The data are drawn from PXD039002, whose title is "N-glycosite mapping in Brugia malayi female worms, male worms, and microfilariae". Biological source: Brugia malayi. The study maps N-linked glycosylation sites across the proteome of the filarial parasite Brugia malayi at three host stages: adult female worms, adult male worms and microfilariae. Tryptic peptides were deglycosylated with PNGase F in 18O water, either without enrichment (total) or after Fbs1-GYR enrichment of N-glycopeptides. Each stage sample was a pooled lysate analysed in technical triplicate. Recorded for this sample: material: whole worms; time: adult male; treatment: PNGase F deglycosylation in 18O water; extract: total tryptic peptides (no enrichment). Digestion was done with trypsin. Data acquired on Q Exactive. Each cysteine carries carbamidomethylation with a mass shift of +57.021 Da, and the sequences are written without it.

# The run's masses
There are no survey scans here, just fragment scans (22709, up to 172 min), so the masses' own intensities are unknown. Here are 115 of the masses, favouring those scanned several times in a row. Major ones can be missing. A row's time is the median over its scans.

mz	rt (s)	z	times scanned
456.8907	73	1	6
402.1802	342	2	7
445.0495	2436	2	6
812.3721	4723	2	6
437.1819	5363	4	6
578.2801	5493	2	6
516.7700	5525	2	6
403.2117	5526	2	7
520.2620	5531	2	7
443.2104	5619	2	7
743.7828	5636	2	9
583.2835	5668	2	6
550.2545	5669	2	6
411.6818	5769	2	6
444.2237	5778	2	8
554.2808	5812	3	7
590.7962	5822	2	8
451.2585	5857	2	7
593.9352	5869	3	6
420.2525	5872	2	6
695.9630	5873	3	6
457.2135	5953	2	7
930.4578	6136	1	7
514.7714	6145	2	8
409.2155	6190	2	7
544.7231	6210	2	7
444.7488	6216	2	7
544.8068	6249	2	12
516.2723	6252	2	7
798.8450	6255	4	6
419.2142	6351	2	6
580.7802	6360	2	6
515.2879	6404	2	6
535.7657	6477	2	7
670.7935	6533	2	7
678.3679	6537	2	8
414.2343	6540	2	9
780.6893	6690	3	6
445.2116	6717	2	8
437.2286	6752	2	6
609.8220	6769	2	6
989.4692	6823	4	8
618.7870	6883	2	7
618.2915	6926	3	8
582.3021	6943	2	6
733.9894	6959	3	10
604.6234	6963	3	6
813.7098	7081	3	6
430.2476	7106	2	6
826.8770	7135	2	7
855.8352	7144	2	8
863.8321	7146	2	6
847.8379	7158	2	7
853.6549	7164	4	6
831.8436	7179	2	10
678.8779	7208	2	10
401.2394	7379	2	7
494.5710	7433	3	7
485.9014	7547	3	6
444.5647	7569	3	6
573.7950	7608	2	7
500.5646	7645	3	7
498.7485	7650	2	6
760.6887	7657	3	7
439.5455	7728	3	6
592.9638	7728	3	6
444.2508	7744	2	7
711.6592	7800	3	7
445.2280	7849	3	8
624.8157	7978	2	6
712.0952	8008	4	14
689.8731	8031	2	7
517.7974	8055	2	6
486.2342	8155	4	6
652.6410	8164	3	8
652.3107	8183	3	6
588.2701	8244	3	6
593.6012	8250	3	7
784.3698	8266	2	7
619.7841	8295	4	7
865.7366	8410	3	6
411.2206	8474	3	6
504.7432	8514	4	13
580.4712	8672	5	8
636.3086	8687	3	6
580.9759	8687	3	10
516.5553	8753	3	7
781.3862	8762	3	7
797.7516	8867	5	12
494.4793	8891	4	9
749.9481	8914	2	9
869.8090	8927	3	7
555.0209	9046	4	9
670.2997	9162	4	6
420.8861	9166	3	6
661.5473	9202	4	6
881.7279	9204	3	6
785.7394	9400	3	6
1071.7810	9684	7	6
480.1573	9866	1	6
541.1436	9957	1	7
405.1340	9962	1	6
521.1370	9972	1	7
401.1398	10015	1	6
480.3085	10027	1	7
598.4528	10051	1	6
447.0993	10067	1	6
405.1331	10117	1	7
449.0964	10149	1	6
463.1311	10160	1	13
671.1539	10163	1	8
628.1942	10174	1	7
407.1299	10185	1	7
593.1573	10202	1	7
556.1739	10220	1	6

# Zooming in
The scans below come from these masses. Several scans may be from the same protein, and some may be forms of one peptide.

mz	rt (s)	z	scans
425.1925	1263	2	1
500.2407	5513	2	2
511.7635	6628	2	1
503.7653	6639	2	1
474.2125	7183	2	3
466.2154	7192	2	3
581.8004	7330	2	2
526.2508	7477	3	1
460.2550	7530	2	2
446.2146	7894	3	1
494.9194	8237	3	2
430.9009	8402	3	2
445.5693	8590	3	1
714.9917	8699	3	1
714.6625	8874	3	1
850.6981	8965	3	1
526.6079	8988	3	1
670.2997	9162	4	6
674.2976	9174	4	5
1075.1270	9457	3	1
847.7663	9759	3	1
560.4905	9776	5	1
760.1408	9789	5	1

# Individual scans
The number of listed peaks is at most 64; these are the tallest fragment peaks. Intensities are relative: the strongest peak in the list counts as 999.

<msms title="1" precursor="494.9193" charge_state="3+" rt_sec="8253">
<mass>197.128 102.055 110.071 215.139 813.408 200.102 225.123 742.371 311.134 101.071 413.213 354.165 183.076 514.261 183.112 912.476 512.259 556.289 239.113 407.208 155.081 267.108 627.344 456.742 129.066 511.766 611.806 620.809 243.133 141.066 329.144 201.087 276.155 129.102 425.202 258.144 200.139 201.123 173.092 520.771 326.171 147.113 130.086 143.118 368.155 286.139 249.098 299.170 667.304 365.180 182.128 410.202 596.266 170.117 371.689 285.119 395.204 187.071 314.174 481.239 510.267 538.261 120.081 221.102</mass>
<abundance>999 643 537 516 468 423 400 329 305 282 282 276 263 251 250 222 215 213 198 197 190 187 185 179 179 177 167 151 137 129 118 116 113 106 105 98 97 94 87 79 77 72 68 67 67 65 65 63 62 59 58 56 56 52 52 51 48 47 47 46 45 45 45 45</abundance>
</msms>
Peaks accounted for: 147.113 y1, 276.155 y2, 413.213 y3, 514.261 y4, 627.344 y5, 314.174 y5^2, 742.371 y6, 371.689 y6^2, 813.408 y7, 407.208 y7^2, 912.476 y8, 456.742 y8^2, 520.771 y9^2, 556.289 y10^2, 620.809 y11^2, 243.133 b2, 129.102 y1-H2O, 130.086 y1-NH3, 258.144 y2-H2O, 395.204 y3-H2O, 511.766 y9-H2O^2, 512.259 y9-NH3^2, 611.806 y11-H2O^2, 225.123 b2-H2O, 354.165 b3-H2O, 425.202 b4-H2O, 102.055 a1, 215.139 a2, 173.092 internal EA-CO, 183.076 internal EA-H2O, 187.071 internal AD, 200.102 internal AQ, 201.087 internal EA, 221.102 internal TH-H2O, 239.113 internal TH, 249.098 internal HE-H2O, 267.108 internal HE, 286.139 internal VAD, 299.170 internal AQV, 311.134 internal EAQ-H2O, 329.144 internal EAQ, 368.155 internal THE, 481.239 internal LTHE, 101.071 imm Q, 110.071 imm H
Likeliest peptide: ELEAQVADLTHEK (0.99)
From: BMA-MYO-3 (Bma-myo-3, A0A1P6BIP7)

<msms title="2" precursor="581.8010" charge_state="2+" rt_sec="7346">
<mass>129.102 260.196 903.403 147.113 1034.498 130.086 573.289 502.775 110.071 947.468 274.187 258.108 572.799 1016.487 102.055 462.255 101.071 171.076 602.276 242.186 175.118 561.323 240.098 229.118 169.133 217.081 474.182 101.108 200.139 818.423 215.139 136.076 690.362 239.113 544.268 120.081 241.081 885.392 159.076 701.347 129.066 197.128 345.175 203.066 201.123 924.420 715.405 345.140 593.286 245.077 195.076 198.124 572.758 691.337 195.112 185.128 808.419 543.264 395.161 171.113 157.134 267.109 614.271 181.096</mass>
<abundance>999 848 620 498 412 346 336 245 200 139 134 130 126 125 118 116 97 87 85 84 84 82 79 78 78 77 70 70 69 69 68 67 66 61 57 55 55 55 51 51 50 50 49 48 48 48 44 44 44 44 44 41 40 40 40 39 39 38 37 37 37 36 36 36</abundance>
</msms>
Peaks accounted for: 147.113 y1, 260.196 y2, 462.255 y4, 561.323 y5, 690.362 y6, 818.423 y7, 947.468 y8, 1034.498 y9, 345.175 b3, 602.276 b5, 701.347 b6, 903.403 b8, 1016.487 b9, 129.102 y1-H2O, 130.086 y1-NH3, 242.186 y2-H2O, 198.124 b2-H2O, 885.392 b8-H2O, 101.108 a1, 572.799 p-H2O^2, 573.289 p-NH3^2, 201.123 internal EV-CO, 203.066 internal SD, 217.081 internal SE, 229.118 internal EV, 240.098 internal EQ-H2O, 258.108 internal EQ, 345.140 internal SEQ, 474.182 internal SEQE, 101.071 imm Q, 102.055 imm E
Likeliest peptide: KSEQEVSDLK (0.99)
From: BMA-MYO-3 (Bma-myo-3, A0A1P6BIP7)

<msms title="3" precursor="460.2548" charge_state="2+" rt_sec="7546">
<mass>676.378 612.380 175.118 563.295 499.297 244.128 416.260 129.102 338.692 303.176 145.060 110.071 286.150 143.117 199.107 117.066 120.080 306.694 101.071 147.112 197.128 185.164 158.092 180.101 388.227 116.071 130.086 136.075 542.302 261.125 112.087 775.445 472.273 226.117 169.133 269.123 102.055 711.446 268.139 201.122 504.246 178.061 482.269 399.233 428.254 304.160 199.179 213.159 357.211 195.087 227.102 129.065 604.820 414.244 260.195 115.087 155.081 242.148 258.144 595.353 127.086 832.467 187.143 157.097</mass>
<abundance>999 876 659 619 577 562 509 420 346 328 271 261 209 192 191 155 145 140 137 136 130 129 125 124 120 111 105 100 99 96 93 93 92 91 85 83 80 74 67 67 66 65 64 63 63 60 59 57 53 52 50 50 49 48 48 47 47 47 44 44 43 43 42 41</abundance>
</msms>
Peaks accounted for: 175.118 y1, 303.176 y2, 416.260 y3, 563.295 y4, 676.378 y5, 338.692 y5^2, 775.445 y6, 388.227 y6^2, 832.467 y7, 145.060 b2, 244.128 b3, 357.211 b4, 504.246 b5, 158.092 y1-NH3, 286.150 y2-NH3, 399.233 y3-NH3, 499.297 y4-CH4SO, 612.380 y5-CH4SO, 306.694 y5-CH4SO^2, 711.446 y6-CH4SO, 226.117 b3-H2O, 117.066 a2, 428.254 p-CH4SO^2, 129.102 internal GV-CO, 157.097 internal GV, 185.164 internal VL-CO, 213.159 internal VL, 242.148 internal IQ, 261.125 internal LM[Oxidation], 101.071 imm Q, 112.087 imm R-NH3
Likeliest peptide: SGVLM[Oxidation]IQR (0.99)
From: BMA-MYO-3 (Bma-myo-3, A0A1P6BIP7)

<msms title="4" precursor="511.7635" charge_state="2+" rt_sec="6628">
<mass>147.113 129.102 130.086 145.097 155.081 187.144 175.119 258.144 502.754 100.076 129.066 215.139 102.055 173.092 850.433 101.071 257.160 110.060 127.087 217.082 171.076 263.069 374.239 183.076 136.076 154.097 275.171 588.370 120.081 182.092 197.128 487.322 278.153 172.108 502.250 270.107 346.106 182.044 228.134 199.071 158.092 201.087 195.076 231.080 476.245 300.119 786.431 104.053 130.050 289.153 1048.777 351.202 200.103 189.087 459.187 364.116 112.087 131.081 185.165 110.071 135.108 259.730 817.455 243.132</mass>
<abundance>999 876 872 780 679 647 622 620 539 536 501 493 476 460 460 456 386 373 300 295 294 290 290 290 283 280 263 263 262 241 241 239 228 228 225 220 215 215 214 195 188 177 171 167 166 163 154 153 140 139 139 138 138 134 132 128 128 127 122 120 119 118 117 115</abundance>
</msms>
Peaks accounted for: 147.113 y1, 275.171 y2, 374.239 y3, 487.322 y4, 588.370 y5, 850.433 y7, 476.245 y8^2, 173.092 b2, 129.102 y1-H2O, 130.086 y1-NH3, 257.160 y2-H2O, 258.144 y2-NH3, 786.431 y7-CH4SO, 155.081 b2-H2O, 270.107 b3-H2O, 145.097 a2, 502.754 p-H2O^2, 346.106 internal TDM[Oxidation]-H2O, 364.116 internal TDM[Oxidation], 101.071 imm Q, 104.053 imm M
Likeliest peptide: ATDM[Oxidation]TLVQK (0.99)
From: BMA-MYO-3 (Bma-myo-3, A0A1P6BIP7)

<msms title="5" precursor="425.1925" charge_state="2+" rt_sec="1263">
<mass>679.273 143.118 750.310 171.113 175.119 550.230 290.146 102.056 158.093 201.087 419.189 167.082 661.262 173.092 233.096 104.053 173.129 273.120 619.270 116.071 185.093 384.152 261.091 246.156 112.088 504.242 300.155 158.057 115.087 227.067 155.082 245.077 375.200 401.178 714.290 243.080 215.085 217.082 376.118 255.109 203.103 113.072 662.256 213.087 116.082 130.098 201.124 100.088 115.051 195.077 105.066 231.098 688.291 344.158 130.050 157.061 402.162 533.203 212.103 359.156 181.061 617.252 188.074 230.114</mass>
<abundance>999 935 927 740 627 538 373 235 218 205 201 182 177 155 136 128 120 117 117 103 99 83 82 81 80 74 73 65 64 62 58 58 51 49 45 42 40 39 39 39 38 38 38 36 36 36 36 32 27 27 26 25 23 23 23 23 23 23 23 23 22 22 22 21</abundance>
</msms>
Peaks accounted for: 175.119 y1, 290.146 y2, 419.189 y3, 550.230 y4, 679.273 y5, 750.310 y6, 171.113 b2, 300.155 b3, 158.093 y1-NH3, 273.120 y2-NH3, 401.178 y3-H2O, 402.162 y3-NH3, 533.203 y4-NH3, 661.262 y5-H2O, 143.118 a2, 173.092 internal AE-CO, 201.087 internal AE, 217.082 internal ED-CO, 227.067 internal ED-H2O, 233.096 internal EM-CO, 243.080 internal EM-H2O, 245.077 internal ED, 261.091 internal EM, 376.118 internal MED, 102.056 imm E, 104.053 imm M, 112.088 imm R-NH3
Likeliest peptide: VAEMEDR (0.99)
From: BMA-MYO-3 (Bma-myo-3, A0A1P6BIP7)

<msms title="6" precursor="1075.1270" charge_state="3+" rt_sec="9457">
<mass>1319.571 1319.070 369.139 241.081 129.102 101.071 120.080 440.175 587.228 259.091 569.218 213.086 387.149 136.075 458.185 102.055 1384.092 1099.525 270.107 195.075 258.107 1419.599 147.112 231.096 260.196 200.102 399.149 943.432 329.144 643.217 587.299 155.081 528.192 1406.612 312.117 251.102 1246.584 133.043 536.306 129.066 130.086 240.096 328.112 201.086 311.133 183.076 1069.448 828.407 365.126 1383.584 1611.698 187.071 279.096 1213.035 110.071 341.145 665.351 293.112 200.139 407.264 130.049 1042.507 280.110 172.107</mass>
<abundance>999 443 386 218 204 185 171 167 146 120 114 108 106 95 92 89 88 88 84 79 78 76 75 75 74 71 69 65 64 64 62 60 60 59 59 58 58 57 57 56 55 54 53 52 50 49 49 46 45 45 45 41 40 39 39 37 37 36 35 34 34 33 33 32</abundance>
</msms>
Peaks accounted for: 147.112 y1, 260.196 y2, 407.264 y3, 536.306 y4, 665.351 y5, 828.407 y6, 943.432 y7, 1042.507 y8, 1099.525 y9, 1246.584 y10, 1406.612 y11, 1213.035 y21^2, 1319.070 y23^2, 1383.584 y24^2, 259.091 b2, 387.149 b3, 458.185 b4, 587.228 b5, 129.102 y1-H2O, 130.086 y1-NH3, 241.081 b2-H2O, 369.139 b3-H2O, 440.175 b4-H2O, 569.218 b5-H2O, 102.055 a1, 231.096 a2, 1069.448 p-NH3^3, 129.066 internal AG, 172.107 internal QA-CO, 183.076 internal AE-H2O, 187.071 internal GE, 200.102 internal QA, 200.139 internal AK, 201.086 internal AE, 213.086 internal PD, 240.096 internal EQ-H2O, 251.102 internal DY-CO, 258.107 internal EQ, 270.107 internal PDG, 279.096 internal DY, 293.112 internal YE, 311.133 internal EQA-H2O, 329.144 internal EQA, 365.126 internal GFC, 399.149 internal EPDG, 528.192 internal PDGEE, 643.217 internal PDGEED, 101.071 imm Q, 120.080 imm F, 133.043 imm C(cam), 136.075 imm Y, 1319.571 y23^2 13C, 1384.092 y24^2 13C
Likeliest peptide: EEQAEPDGEEDAKNAGFCFGVDYEEFLK (0.99)
From: BMA-MYO-3 (Bma-myo-3, A0A1P6BIP7)

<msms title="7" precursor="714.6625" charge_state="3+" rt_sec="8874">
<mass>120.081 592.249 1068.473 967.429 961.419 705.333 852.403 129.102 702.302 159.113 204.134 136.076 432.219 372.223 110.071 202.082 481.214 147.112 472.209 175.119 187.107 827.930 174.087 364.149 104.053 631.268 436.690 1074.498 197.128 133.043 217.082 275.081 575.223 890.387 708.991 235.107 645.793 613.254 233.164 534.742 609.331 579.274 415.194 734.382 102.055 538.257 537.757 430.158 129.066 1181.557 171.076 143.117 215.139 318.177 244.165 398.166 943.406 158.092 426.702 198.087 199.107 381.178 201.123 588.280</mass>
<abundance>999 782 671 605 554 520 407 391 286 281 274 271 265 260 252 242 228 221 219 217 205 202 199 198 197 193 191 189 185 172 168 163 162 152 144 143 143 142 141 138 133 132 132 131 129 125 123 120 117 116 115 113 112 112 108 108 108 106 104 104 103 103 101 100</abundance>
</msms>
Peaks accounted for: 147.112 y1, 204.134 y2, 318.177 y3, 432.219 y4, 592.249 y5, 705.333 y6, 852.403 y7, 426.702 y7^2, 967.429 y8, 1068.473 y9, 534.742 y9^2, 1181.557 y10, 202.082 b2, 631.268 b6, 702.302 b7, 890.387 b9, 961.419 b10, 481.214 b10^2, 1074.498 b11, 537.757 b11^2, 588.280 b12^2, 645.793 b13^2, 129.102 y1-H2O, 187.107 y2-NH3, 415.194 y4-NH3, 575.223 y5-NH3, 613.254 b6-H2O, 436.690 b9-H2O^2, 943.406 b10-H2O, 472.209 b10-H2O^2, 579.274 b12-H2O^2, 174.087 a2, 708.991 p-NH3^3, 197.128 internal IT-H2O, 215.139 internal IT, 217.082 internal TD, 275.081 internal CN, 364.149 internal TDF, 120.081 imm F, 133.043 imm C(cam), 538.257 b11^2 13C
Likeliest peptide: NSDDKAASTAITDFLCNNGK (0.99)
From: BMA-MYO-3 (Bma-myo-3, A0A1P6BIP7)

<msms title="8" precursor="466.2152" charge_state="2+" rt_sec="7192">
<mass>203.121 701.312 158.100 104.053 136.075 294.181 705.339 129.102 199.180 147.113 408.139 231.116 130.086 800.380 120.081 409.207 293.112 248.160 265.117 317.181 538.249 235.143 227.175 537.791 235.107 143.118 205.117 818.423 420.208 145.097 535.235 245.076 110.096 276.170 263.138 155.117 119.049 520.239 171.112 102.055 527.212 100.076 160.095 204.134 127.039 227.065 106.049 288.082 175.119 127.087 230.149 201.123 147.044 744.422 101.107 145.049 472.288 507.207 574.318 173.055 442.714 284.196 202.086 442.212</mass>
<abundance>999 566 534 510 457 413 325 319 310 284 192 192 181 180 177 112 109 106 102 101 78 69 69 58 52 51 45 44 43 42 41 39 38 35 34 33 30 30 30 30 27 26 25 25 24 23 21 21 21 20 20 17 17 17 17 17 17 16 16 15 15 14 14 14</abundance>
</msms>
Peaks accounted for: 147.113 y1, 294.181 y2, 409.207 y3, 538.249 y4, 701.312 y5, 800.380 y6, 231.116 b2, 129.102 y1-H2O, 130.086 y1-NH3, 276.170 y2-H2O, 520.239 y4-H2O, 203.121 a2, 227.065 internal ED-H2O, 235.143 internal VY-CO, 245.076 internal ED, 263.138 internal VY, 265.117 internal YE-CO, 293.112 internal YE, 408.139 internal YED, 507.207 internal VYED, 101.107 imm K, 102.055 imm E, 104.053 imm M, 120.081 imm F, 136.075 imm Y
Likeliest peptide: MVYEDFK (0.99)
From: BMA-MYO-3 (Bma-myo-3, A0A1P6BIP7)
Probably mixed in: IIGLDGDTK [z=2] - 227.175 b2, 248.160 y2, 284.196 b3, 420.208 y4, 535.235 y5, 705.339 y7, 818.423 y8

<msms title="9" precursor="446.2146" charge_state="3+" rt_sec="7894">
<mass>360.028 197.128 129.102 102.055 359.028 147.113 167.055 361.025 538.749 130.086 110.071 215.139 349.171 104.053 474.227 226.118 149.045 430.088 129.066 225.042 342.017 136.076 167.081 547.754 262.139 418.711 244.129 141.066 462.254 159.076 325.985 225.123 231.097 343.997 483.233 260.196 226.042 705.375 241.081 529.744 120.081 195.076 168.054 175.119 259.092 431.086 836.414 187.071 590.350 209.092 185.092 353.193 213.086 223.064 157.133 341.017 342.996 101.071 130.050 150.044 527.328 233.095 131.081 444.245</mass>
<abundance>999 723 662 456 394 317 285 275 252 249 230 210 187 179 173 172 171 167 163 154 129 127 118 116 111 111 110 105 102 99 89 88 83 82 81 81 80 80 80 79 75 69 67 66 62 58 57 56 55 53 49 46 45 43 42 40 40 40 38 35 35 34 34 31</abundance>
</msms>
Peaks accounted for: 147.113 y1, 262.139 y2, 349.171 y3, 462.254 y4, 590.350 y5, 705.375 y6, 353.193 y6^2, 836.414 y7, 418.711 y7^2, 483.233 y8^2, 547.754 y9^2, 129.102 y1-H2O, 130.086 y1-NH3, 244.129 y2-H2O, 444.245 y4-H2O, 474.227 y8-H2O^2, 538.749 y9-H2O^2, 225.123 b2-H2O, 529.744 b9-NH3^2, 102.055 a1, 215.139 a2, 104.053 imm M
Likeliest peptide: ELEEMDKLSDK (0.99)
From: BMA-MYO-3 (Bma-myo-3, A0A1P6BIP7)

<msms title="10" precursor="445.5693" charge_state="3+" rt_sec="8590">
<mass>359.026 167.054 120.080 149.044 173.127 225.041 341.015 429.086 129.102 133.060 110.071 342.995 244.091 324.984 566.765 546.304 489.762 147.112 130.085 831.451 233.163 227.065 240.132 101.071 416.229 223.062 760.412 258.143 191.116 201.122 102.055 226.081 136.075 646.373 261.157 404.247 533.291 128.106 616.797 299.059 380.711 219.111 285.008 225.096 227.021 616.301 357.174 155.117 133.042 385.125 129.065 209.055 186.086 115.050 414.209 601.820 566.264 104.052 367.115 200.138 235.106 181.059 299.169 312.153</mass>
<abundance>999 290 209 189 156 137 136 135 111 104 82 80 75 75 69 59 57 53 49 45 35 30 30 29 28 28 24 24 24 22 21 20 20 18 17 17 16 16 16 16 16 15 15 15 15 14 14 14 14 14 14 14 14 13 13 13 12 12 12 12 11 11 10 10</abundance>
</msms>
Peaks accounted for: 147.112 y1, 404.247 y3, 533.291 y4, 646.373 y5, 760.412 y6, 380.711 y6^2, 831.451 y7, 416.229 y7^2, 489.762 y8^2, 546.304 y9^2, 244.091 b2, 357.174 b3, 129.102 y1-H2O, 130.085 y1-NH3, 258.143 y2-H2O, 601.820 y10-NH3^2, 226.081 b2-H2O, 227.065 b2-NH3, 101.071 imm Q, 102.055 imm E, 120.080 imm F
Likeliest peptide: DQLFANLEKEK (0.99)
From: BMA-MYO-3 (Bma-myo-3, A0A1P6BIP7)

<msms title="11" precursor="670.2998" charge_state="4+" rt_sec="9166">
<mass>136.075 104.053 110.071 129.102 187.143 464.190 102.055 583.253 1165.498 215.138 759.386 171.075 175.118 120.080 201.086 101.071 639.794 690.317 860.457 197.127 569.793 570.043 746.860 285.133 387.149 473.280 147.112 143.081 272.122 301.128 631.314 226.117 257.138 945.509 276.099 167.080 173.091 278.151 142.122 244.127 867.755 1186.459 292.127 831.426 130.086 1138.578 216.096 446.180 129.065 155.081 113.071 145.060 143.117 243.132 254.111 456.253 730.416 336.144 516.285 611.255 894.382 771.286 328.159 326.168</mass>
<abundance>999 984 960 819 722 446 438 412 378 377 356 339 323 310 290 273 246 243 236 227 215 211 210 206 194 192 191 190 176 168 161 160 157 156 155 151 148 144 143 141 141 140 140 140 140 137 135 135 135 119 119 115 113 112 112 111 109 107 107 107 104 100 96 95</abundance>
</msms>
Peaks accounted for: 147.112 y1, 278.151 y2, 894.382 y7, 1165.498 y10, 583.253 y10^2, 639.794 y11^2, 690.317 y12^2, 746.860 y13^2, 464.190 b3, 611.255 b4, 771.286 b5, 1186.459 b9, 129.102 y1-H2O, 130.086 y1-NH3, 446.180 b3-H2O, 272.122 internal DGV, 387.149 internal DGVD, 101.071 imm Q, 102.055 imm E, 104.053 imm M, 110.071 imm H, 120.080 imm F, 136.075 imm Y
Likeliest peptide: YYHFCSQAELTIDGVDDKEEMK (0.90)
From: BMA-MYO-3 (Bma-myo-3, A0A1P6BIP7)

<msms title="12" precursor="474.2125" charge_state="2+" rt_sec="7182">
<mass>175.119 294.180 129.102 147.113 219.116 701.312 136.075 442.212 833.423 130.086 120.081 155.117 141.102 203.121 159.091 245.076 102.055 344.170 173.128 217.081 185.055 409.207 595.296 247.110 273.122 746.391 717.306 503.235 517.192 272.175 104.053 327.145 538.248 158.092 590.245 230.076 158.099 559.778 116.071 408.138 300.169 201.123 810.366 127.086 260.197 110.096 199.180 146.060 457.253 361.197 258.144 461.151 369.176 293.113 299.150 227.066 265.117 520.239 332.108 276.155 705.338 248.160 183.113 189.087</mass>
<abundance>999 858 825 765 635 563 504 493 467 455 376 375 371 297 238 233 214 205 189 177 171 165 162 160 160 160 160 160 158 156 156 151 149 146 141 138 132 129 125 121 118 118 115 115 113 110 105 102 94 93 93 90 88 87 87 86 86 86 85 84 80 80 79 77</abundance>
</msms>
Compared with scan 8, the neutral mass is about 15.99 Da heavier. Shared peaks include that scan's y1, y2, y3, y4 and y5. Moved by the same mass: that scan's b2 to 247.110.
Peaks accounted for: 147.113 y1, 294.180 y2, 409.207 y3, 538.248 y4, 701.312 y5, 247.110 b2, 129.102 y1-H2O, 130.086 y1-NH3, 520.239 y4-H2O, 183.113 b2-CH4SO, 590.245 b5-CH4SO, 219.116 a2, 442.212 p-CH4SO^2, 408.138 internal YED, 102.055 imm E, 104.053 imm M, 120.081 imm F, 136.075 imm Y
Likeliest peptide: M[Oxidation]VYEDFK (0.99)
From: BMA-MYO-3 (Bma-myo-3, A0A1P6BIP7)

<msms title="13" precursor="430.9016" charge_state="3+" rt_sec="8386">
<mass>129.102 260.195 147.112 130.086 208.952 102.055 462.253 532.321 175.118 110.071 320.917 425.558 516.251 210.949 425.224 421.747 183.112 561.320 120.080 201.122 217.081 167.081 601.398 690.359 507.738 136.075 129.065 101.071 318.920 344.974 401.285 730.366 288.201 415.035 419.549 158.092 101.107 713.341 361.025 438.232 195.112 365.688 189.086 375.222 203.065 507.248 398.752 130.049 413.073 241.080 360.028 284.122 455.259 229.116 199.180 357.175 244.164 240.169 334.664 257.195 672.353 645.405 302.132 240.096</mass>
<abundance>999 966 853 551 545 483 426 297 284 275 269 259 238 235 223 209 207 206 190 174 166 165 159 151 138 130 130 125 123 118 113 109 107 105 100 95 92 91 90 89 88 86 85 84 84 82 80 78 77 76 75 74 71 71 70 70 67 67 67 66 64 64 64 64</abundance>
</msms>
Compared with scan 2, this peptide measures about 128.10 Da heavier. Recurring here: that scan's y1, y2, y4, y5 and y6. Moved by the same mass: that scan's b5 to 730.366 (b6 here).
Peaks accounted for: 147.112 y1, 260.195 y2, 375.222 y3, 462.253 y4, 561.320 y5, 690.359 y6, 257.195 b2, 129.102 b2^2, 730.366 b6, 365.688 b6^2, 516.251 b9^2, 130.086 y1-NH3, 672.353 y6-H2O, 240.169 b2-NH3, 455.259 b4-H2O, 713.341 b6-NH3, 357.175 b6-NH3^2, 507.248 b9-H2O^2, 507.738 b9-NH3^2, 101.107 a1, 425.224 p-NH3^3, 189.086 internal SE-CO, 201.122 internal EV-CO, 203.065 internal SD, 217.081 internal SE, 229.116 internal EV, 284.122 internal VSD-H2O, 302.132 internal VSD, 101.071 imm Q, 102.055 imm E, 425.558 p-NH3^3 13C
Likeliest peptide: KKSEQEVSDLK (0.99)
From: BMA-MYO-3 (Bma-myo-3, A0A1P6BIP7)

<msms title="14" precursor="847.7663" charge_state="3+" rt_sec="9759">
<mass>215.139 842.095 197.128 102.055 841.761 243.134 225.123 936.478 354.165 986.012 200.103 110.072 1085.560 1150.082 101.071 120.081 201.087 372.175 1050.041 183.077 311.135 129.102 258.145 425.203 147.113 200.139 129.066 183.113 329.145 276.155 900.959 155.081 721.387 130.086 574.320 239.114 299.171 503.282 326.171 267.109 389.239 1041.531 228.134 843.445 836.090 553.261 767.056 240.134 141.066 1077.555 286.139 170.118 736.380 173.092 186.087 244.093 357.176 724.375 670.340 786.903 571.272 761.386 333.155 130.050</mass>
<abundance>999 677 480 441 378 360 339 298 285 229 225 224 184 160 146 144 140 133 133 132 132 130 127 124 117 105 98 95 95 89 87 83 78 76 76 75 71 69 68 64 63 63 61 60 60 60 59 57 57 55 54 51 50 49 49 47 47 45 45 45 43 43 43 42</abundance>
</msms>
Relative to scan 1, this peptide measures about 1058.54 Da heavier. Shared peaks include that scan's b2, y1 and y2. Moved by the same mass, divided by the ion's charge: that scan's y5^2 to 843.445 (y14^2 here), y6^2 to 900.959 (y15^2 here), y7^2 to 936.478 (y16^2 here), y8^2 to 986.012 (y17^2 here), y9^2 to 1050.041 (y18^2 here).
Peaks accounted for: 147.113 y1, 276.155 y2, 389.239 y3, 503.282 y4, 574.320 y5, 721.387 y6, 1077.555 y9, 736.380 y12^2, 786.903 y13^2, 843.445 y14^2, 900.959 y15^2, 936.478 y16^2, 986.012 y17^2, 1050.041 y18^2, 1085.560 y19^2, 1150.082 y20^2, 767.056 y20^3, 243.134 b2, 372.175 b3, 571.272 b5, 670.340 b6, 129.102 y1-H2O, 130.086 y1-NH3, 258.145 y2-H2O, 1041.531 y18-NH3^2, 225.123 b2-H2O, 354.165 b3-H2O, 425.203 b4-H2O, 553.261 b5-H2O, 102.055 a1, 215.139 a2, 841.761 p-H2O^3, 842.095 p-NH3^3, 173.092 internal EA-CO, 183.077 internal EA-H2O, 186.087 internal AN, 200.103 internal AQ, 200.139 internal QV-CO, 201.087 internal EA, 228.134 internal QV, 239.114 internal TH, 244.093 internal DQ, 267.109 internal HE, 286.139 internal VAD, 299.171 internal AQV, 311.135 internal EAQ-H2O, 329.145 internal EAQ, 333.155 internal FAN, 357.176 internal DQL, 101.071 imm Q, 110.072 imm H, 120.081 imm F
Likeliest peptide: ELEAQVADLTHEKDQLFANLEK (0.99)
From: BMA-MYO-3 (Bma-myo-3, A0A1P6BIP7)

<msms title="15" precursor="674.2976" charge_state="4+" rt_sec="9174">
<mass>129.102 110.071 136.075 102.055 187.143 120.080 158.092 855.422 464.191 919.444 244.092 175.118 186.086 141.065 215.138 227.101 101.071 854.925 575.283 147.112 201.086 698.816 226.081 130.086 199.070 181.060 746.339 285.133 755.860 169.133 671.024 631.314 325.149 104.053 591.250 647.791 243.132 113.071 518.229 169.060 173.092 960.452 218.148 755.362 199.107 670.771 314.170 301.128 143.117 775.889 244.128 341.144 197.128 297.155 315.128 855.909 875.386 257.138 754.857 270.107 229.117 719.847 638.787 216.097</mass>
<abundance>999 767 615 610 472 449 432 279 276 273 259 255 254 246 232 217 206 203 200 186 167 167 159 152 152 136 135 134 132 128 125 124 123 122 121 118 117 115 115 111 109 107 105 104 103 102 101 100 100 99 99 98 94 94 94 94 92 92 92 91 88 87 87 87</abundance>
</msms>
Relative to scan 11, this peptide measures about 15.99 Da heavier. The peaks in common include scan 11's b3 and y1. Shifted by that mass, divided by the ion's charge: scan 11's y10^2 to 591.250, y11^2 to 647.791, y13^2 to 754.857.
Peaks accounted for: 147.112 y1, 591.250 y10^2, 647.791 y11^2, 754.857 y13^2, 464.191 b3, 129.102 y1-H2O, 130.086 y1-NH3, 638.787 y11-H2O^2, 746.339 y13-NH3^2, 314.170 internal AEL, 101.071 imm Q, 102.055 imm E, 104.053 imm M, 110.071 imm H, 120.080 imm F, 136.075 imm Y, 755.362 y13^2 13C, 755.860 y13^2 13C2
Likeliest peptide: YYHFCSQAELTIDGVDDKEEM[Oxidation]K (0.60)
From: BMA-MYO-3 (Bma-myo-3, A0A1P6BIP7), if the peptide is right

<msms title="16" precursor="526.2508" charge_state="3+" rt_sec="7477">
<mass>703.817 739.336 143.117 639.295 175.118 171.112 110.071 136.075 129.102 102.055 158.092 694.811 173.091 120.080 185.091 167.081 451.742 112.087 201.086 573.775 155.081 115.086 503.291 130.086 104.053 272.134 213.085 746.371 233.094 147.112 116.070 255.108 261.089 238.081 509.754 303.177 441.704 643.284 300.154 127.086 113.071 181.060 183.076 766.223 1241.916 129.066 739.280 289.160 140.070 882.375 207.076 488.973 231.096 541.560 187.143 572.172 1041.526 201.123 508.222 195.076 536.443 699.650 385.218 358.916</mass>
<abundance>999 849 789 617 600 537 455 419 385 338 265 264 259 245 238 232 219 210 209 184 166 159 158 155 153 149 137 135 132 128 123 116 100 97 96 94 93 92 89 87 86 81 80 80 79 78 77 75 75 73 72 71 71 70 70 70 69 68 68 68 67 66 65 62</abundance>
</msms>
Compared with scan 5, this peptide measures about 727.36 Da heavier. Shared peaks include scan 5's b2, b3 and y1.
Peaks accounted for: 175.118 y1, 289.160 y2, 503.291 y4, 746.371 y6, 451.742 y7^2, 573.775 y9^2, 639.295 y10^2, 703.817 y11^2, 739.336 y12^2, 171.112 b2, 300.154 b3, 158.092 y1-NH3, 272.134 y2-NH3, 385.218 y3-NH3, 694.811 y11-H2O^2, 143.117 a2, 173.091 internal AE-CO, 183.076 internal AE-H2O, 201.086 internal AE, 213.085 internal ET-H2O, 231.096 internal ET, 233.094 internal EM-CO, 261.089 internal EM, 102.055 imm E, 104.053 imm M, 112.087 imm R-NH3
Likeliest peptide: VAEMEDRNETLNR (0.99)
From: BMA-MYO-3 (Bma-myo-3, A0A1P6BIP7)

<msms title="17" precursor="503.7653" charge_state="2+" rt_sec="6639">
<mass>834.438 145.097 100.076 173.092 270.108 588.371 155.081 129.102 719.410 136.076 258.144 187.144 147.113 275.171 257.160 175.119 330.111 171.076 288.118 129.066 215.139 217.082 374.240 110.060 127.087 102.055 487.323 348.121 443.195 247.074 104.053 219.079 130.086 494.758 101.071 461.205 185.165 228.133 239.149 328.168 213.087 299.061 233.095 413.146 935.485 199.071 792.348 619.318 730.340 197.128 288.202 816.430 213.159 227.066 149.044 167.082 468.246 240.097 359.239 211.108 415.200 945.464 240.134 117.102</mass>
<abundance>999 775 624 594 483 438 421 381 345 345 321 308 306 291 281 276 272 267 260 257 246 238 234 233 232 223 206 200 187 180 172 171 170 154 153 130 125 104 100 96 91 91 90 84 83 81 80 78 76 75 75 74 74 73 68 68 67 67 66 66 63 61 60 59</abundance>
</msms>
Relative to scan 4, the neutral mass is about 16.00 Da lighter. Recurring here: that scan's b2, y1, y2, y3, y4 and y5. Moved by the same mass, divided by the ion's charge: scan 4's y7 to 834.438, y8^2 to 468.246.
Peaks accounted for: 147.113 y1, 275.171 y2, 374.240 y3, 487.323 y4, 588.371 y5, 719.410 y6, 834.438 y7, 935.485 y8, 468.246 y8^2, 173.092 b2, 288.118 b3, 129.102 y1-H2O, 130.086 y1-NH3, 257.160 y2-H2O, 258.144 y2-NH3, 816.430 y7-H2O, 155.081 b2-H2O, 270.108 b3-H2O, 145.097 a2, 494.758 p-H2O^2, 185.165 internal LV-CO, 187.144 internal TL-CO, 197.128 internal TL-H2O, 199.071 internal TD-H2O, 213.159 internal LV, 215.139 internal TL, 217.082 internal TD, 219.079 internal DM-CO, 228.133 internal VQ, 233.095 internal MT, 247.074 internal DM, 330.111 internal TDM-H2O, 348.121 internal TDM, 461.205 internal DMTL, 101.071 imm Q, 104.053 imm M
Likeliest peptide: ATDMTLVQK (0.99)
From: BMA-MYO-3 (Bma-myo-3, A0A1P6BIP7)

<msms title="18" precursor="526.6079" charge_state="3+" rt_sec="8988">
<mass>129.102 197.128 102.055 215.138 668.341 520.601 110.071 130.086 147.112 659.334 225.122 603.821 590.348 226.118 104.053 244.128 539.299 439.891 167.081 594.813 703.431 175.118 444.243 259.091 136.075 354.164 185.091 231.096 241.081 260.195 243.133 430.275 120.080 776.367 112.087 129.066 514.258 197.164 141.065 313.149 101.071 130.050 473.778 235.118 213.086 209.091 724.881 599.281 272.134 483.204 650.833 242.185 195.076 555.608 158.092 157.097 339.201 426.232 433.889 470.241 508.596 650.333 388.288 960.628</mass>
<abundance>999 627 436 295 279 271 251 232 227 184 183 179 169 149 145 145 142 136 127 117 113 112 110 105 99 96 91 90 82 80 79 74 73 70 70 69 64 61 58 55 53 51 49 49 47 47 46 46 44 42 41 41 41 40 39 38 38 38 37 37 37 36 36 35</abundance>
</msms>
Compared with scan 9, this peptide measures about 241.18 Da heavier. The peaks in common include scan 9's y1. Shifted by that mass, divided by the ion's charge: that scan's y3 to 590.348 (y5 here), y4 to 703.431 (y6 here), y6^2 to 473.778 (y8^2 here), y7^2 to 539.299 (y9^2 here), y8^2 to 603.821 (y10^2 here).
Peaks accounted for: 147.112 y1, 260.195 y2, 388.288 y3, 590.348 y5, 703.431 y6, 473.778 y8^2, 539.299 y9^2, 603.821 y10^2, 668.341 y11^2, 724.881 y12^2, 243.133 b2, 129.102 y1-H2O, 130.086 y1-NH3, 242.185 y2-H2O, 594.813 y10-H2O^2, 659.334 y11-H2O^2, 225.122 b2-H2O, 354.164 b3-H2O, 483.204 b4-H2O, 102.055 a1, 215.138 a2, 520.601 p-H2O^3, 231.096 internal EE-CO, 241.081 internal EE-H2O, 244.128 internal DK, 259.091 internal EE, 444.243 internal DKLS, 104.053 imm M
Likeliest peptide: ELEEMDKLSDKIK (0.99)
From: BMA-MYO-3 (Bma-myo-3, A0A1P6BIP7)

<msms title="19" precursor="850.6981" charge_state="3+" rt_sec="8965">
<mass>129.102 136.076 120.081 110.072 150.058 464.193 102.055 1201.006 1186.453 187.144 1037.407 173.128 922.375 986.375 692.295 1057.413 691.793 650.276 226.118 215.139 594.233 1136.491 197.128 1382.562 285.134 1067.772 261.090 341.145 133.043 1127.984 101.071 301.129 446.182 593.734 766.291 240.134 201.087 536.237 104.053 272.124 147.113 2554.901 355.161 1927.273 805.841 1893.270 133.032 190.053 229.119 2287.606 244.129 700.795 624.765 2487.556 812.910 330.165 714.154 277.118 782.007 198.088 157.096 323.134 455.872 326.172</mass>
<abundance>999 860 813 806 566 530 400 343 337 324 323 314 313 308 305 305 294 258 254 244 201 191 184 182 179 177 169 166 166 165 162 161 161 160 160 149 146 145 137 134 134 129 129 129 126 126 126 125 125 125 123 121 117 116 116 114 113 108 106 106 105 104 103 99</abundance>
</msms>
Compared with scan 11, this peptide measures about 128.10 Da lighter. Recurring here: that scan's b3 and b9. Moved by the same mass: that scan's y2 to 150.058 (y1 here), y7 to 766.291 (y6 here), y10 to 1037.407 (y9 here).
Peaks accounted for: 150.058 y1, 536.237 y4, 766.291 y6, 922.375 y8, 1037.407 y9, 464.193 b3, 986.375 b7, 1057.413 b8, 1186.453 b9, 593.734 b9^2, 650.276 b10^2, 700.795 b11^2, 1136.491 b19^2, 1201.006 b20^2, 261.090 y2-H2O, 446.182 b3-H2O, 1382.562 b11-H2O, 691.793 b11-H2O^2, 692.295 b11-NH3^2, 805.841 b13-H2O^2, 1127.984 b19-NH3^2, 129.102 internal GV-CO, 157.096 internal GV, 187.144 internal LT-CO, 197.128 internal LT-H2O, 201.087 internal AE, 215.139 internal LT, 229.119 internal ID, 244.129 internal DK, 272.124 internal DGV, 285.134 internal HF, 301.129 internal YH, 330.165 internal TID, 101.071 imm Q, 102.055 imm E, 104.053 imm M, 110.072 imm H, 120.081 imm F, 133.043 imm C(cam), 136.076 imm Y, 594.233 b9^2 13C
Likeliest peptide: YYHFCSQAELTIDGVDDKEEM (0.99)
From: BMA-MYO-3 (Bma-myo-3, A0A1P6BIP7)

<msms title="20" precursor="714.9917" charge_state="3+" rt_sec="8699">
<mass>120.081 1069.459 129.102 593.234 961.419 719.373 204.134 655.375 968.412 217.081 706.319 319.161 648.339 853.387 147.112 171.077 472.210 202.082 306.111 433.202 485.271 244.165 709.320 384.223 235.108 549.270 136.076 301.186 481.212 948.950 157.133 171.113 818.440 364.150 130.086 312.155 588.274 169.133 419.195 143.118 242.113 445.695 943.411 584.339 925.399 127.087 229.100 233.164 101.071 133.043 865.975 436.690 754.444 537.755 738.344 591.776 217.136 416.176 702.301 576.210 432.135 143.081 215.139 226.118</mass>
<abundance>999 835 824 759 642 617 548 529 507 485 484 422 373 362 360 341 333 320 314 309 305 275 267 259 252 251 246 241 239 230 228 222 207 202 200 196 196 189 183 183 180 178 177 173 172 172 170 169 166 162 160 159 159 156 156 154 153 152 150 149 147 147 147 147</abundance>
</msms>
Against scan 7, this peptide measures about 0.99 Da heavier. The peaks in common include scan 7's b2, b7, b10, b10^2, b11^2, b12^2, y1 and y2. Shifted by that mass: that scan's y3 to 319.161, y4 to 433.202, y5 to 593.234, y6 to 706.319, y7 to 853.387.
Peaks accounted for: 147.112 y1, 204.134 y2, 319.161 y3, 433.202 y4, 593.234 y5, 706.319 y6, 853.387 y7, 968.412 y8, 1069.459 y9, 591.776 y10^2, 202.082 b2, 432.135 b4, 702.301 b7, 445.695 b9^2, 961.419 b10, 481.212 b10^2, 537.755 b11^2, 588.274 b12^2, 129.102 y1-H2O, 130.086 y1-NH3, 416.176 y4-NH3, 576.210 y5-NH3, 436.690 b9-H2O^2, 943.411 b10-H2O, 472.210 b10-H2O^2, 709.320 p-NH3^3, 143.081 internal AA, 215.139 internal IT, 217.081 internal TD, 364.150 internal TDF, 120.081 imm F, 133.043 imm C(cam)
Likeliest peptide: NSDDKAASTAITDFLCNN[Deamidated]GK (0.99)
From: BMA-MYO-3 (Bma-myo-3, A0A1P6BIP7)

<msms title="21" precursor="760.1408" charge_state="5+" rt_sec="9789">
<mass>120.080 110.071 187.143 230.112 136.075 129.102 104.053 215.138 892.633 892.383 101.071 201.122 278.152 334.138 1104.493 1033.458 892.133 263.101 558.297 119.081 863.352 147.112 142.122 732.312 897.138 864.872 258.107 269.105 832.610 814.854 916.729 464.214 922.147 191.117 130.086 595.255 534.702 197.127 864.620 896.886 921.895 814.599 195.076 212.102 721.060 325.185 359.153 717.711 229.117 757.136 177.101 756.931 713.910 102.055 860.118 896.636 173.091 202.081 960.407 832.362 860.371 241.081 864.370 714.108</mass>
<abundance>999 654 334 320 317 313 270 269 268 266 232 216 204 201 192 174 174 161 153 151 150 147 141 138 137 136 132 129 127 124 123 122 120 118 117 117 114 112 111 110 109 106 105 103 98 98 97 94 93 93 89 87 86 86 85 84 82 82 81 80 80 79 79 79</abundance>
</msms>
Peaks accounted for: 147.112 y1, 278.152 y2, 464.214 y4, 595.255 y5, 732.312 y6, 863.352 y7, 1033.458 y9, 1104.493 y10, 916.729 y24^3, 960.407 y25^3, 215.138 b2, 129.102 y1-H2O, 130.086 y1-NH3, 197.127 b2-H2O, 325.185 b3-H2O, 187.143 a2, 201.122 internal DI-CO, 202.081 internal SN, 212.102 internal TQ-H2O, 229.117 internal DI, 230.112 internal TQ, 258.107 internal QE, 263.101 internal FD, 269.105 internal MH, 334.138 internal AFD, 359.153 internal TQE, 101.071 imm Q, 102.055 imm E, 104.053 imm M, 110.071 imm H, 120.080 imm F, 136.075 imm Y
Likeliest peptide: ITQEAFDIMGFEDHETHDLYSNVAGIMHMGEMK (0.90)
From: BMA-MYO-3 (Bma-myo-3, A0A1P6BIP7)

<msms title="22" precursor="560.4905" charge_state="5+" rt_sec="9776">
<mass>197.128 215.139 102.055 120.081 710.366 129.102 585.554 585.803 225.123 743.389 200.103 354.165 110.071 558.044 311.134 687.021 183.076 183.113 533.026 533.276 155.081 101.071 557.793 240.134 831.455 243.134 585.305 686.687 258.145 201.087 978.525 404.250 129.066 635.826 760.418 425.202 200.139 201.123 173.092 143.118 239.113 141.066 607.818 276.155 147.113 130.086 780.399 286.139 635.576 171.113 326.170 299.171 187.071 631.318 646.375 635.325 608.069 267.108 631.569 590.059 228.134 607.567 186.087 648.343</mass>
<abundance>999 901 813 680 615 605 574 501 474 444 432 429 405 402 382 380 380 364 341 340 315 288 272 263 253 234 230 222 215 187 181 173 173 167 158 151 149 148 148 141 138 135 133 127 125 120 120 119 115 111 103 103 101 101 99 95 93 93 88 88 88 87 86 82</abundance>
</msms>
Relative to scan 14, this peptide measures about 257.14 Da heavier. Recurring here: scan 14's b2, y1 and y2. Shifted by that mass: scan 14's y3 to 646.375 (y5 here), y4 to 760.418 (y6 here), y5 to 831.455 (y7 here), y6 to 978.525 (y8 here).
Peaks accounted for: 147.113 y1, 276.155 y2, 404.250 y3, 646.375 y5, 760.418 y6, 831.455 y7, 978.525 y8, 648.343 y16^3, 686.687 y17^3, 710.366 y18^3, 743.389 y19^3, 243.134 b2, 129.102 y1-H2O, 130.086 y1-NH3, 258.145 y2-H2O, 225.123 b2-H2O, 354.165 b3-H2O, 425.202 b4-H2O, 102.055 a1, 215.139 a2, 143.118 internal VA-CO, 171.113 internal VA, 173.092 internal EA-CO, 183.076 internal EA-H2O, 186.087 internal AN, 187.071 internal AD, 200.103 internal AQ, 200.139 internal QV-CO, 201.087 internal EA, 228.134 internal QV, 239.113 internal TH, 267.108 internal HE, 286.139 internal VAD, 299.171 internal AQV, 101.071 imm Q, 110.071 imm H, 120.081 imm F, 687.021 y17^3 13C
Likeliest peptide: ELEAQVADLTHEKDQLFANLEKEK (0.99)
From: BMA-MYO-3 (Bma-myo-3, A0A1P6BIP7)

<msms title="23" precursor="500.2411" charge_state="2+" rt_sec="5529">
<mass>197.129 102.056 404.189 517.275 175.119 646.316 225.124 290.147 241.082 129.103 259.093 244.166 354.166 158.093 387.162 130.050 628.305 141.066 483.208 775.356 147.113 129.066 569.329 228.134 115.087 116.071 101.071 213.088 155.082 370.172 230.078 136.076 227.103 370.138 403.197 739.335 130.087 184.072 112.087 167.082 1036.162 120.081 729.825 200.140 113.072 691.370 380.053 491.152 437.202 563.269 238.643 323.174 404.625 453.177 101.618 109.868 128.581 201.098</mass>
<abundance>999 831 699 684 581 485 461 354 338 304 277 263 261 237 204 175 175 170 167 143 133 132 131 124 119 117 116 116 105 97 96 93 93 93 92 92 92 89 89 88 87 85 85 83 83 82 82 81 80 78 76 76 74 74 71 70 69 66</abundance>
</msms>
Peaks accounted for: 175.119 y1, 290.147 y2, 404.189 y3, 517.275 y4, 646.316 y5, 775.356 y6, 225.124 b2, 354.166 b3, 483.208 b4, 158.093 y1-NH3, 387.162 y3-NH3, 628.305 y5-H2O, 197.129 a2, 200.140 internal LN-CO, 228.134 internal LN, 230.078 internal ND, 241.082 internal EE-H2O, 259.093 internal EE, 101.071 imm Q, 102.056 imm E, 112.087 imm R-NH3
Likeliest peptide: [Gln->pyro-Glu]-QLEELNDR (0.99)
From: BMA-MYO-3 (Bma-myo-3, A0A1P6BIP7)

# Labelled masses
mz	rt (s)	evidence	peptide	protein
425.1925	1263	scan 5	VAEMEDR	Bma-myo-3
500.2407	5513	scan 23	[Gln->pyro-Glu]-QLEELNDR	Bma-myo-3
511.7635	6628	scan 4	ATDM[Oxidation]TLVQK	Bma-myo-3
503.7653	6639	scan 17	ATDMTLVQK	Bma-myo-3
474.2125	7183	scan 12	M[Oxidation]VYEDFK	Bma-myo-3
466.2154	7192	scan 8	MVYEDFK	Bma-myo-3
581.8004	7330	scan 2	KSEQEVSDLK	Bma-myo-3
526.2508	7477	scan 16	VAEMEDRNETLNR	Bma-myo-3
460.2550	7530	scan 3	SGVLM[Oxidation]IQR	Bma-myo-3
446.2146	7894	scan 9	ELEEMDKLSDK	Bma-myo-3
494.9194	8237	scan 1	ELEAQVADLTHEK	Bma-myo-3
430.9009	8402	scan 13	KKSEQEVSDLK	Bma-myo-3
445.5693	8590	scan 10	DQLFANLEKEK	Bma-myo-3
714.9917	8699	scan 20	NSDDKAASTAITDFLCNN[Deamidated]GK	Bma-myo-3
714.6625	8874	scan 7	NSDDKAASTAITDFLCNNGK	Bma-myo-3
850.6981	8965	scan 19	YYHFCSQAELTIDGVDDKEEM	Bma-myo-3
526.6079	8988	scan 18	ELEEMDKLSDKIK	Bma-myo-3
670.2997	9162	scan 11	YYHFCSQAELTIDGVDDKEEMK	Bma-myo-3
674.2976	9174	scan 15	YYHFCSQAELTIDGVDDKEEM[Oxidation]K (uncertain)	Bma-myo-3, if the peptide is right
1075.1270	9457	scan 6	EEQAEPDGEEDAKNAGFCFGVDYEEFLK	Bma-myo-3
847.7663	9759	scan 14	ELEAQVADLTHEKDQLFANLEK	Bma-myo-3
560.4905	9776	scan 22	ELEAQVADLTHEKDQLFANLEKEK	Bma-myo-3
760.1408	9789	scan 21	ITQEAFDIMGFEDHETHDLYSNVAGIMHMGEMK	Bma-myo-3

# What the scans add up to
- Scans 1, 2, 3, 4, 5, 6, 7, 8, 9, 10, 11, 12, 13, 14, 16, 17, 18, 19, 20, 21, 22 and 23: 19 peptides of BMA-MYO-3 (Bma-myo-3, A0A1P6BIP7). These scans cover residues 313-367, 374-401, 548-556, 726-732, 745-764, 823-830, 859-871, 886-909, 932-952 and 955-965 of its 1965 residues. Scan 15 may belong here too.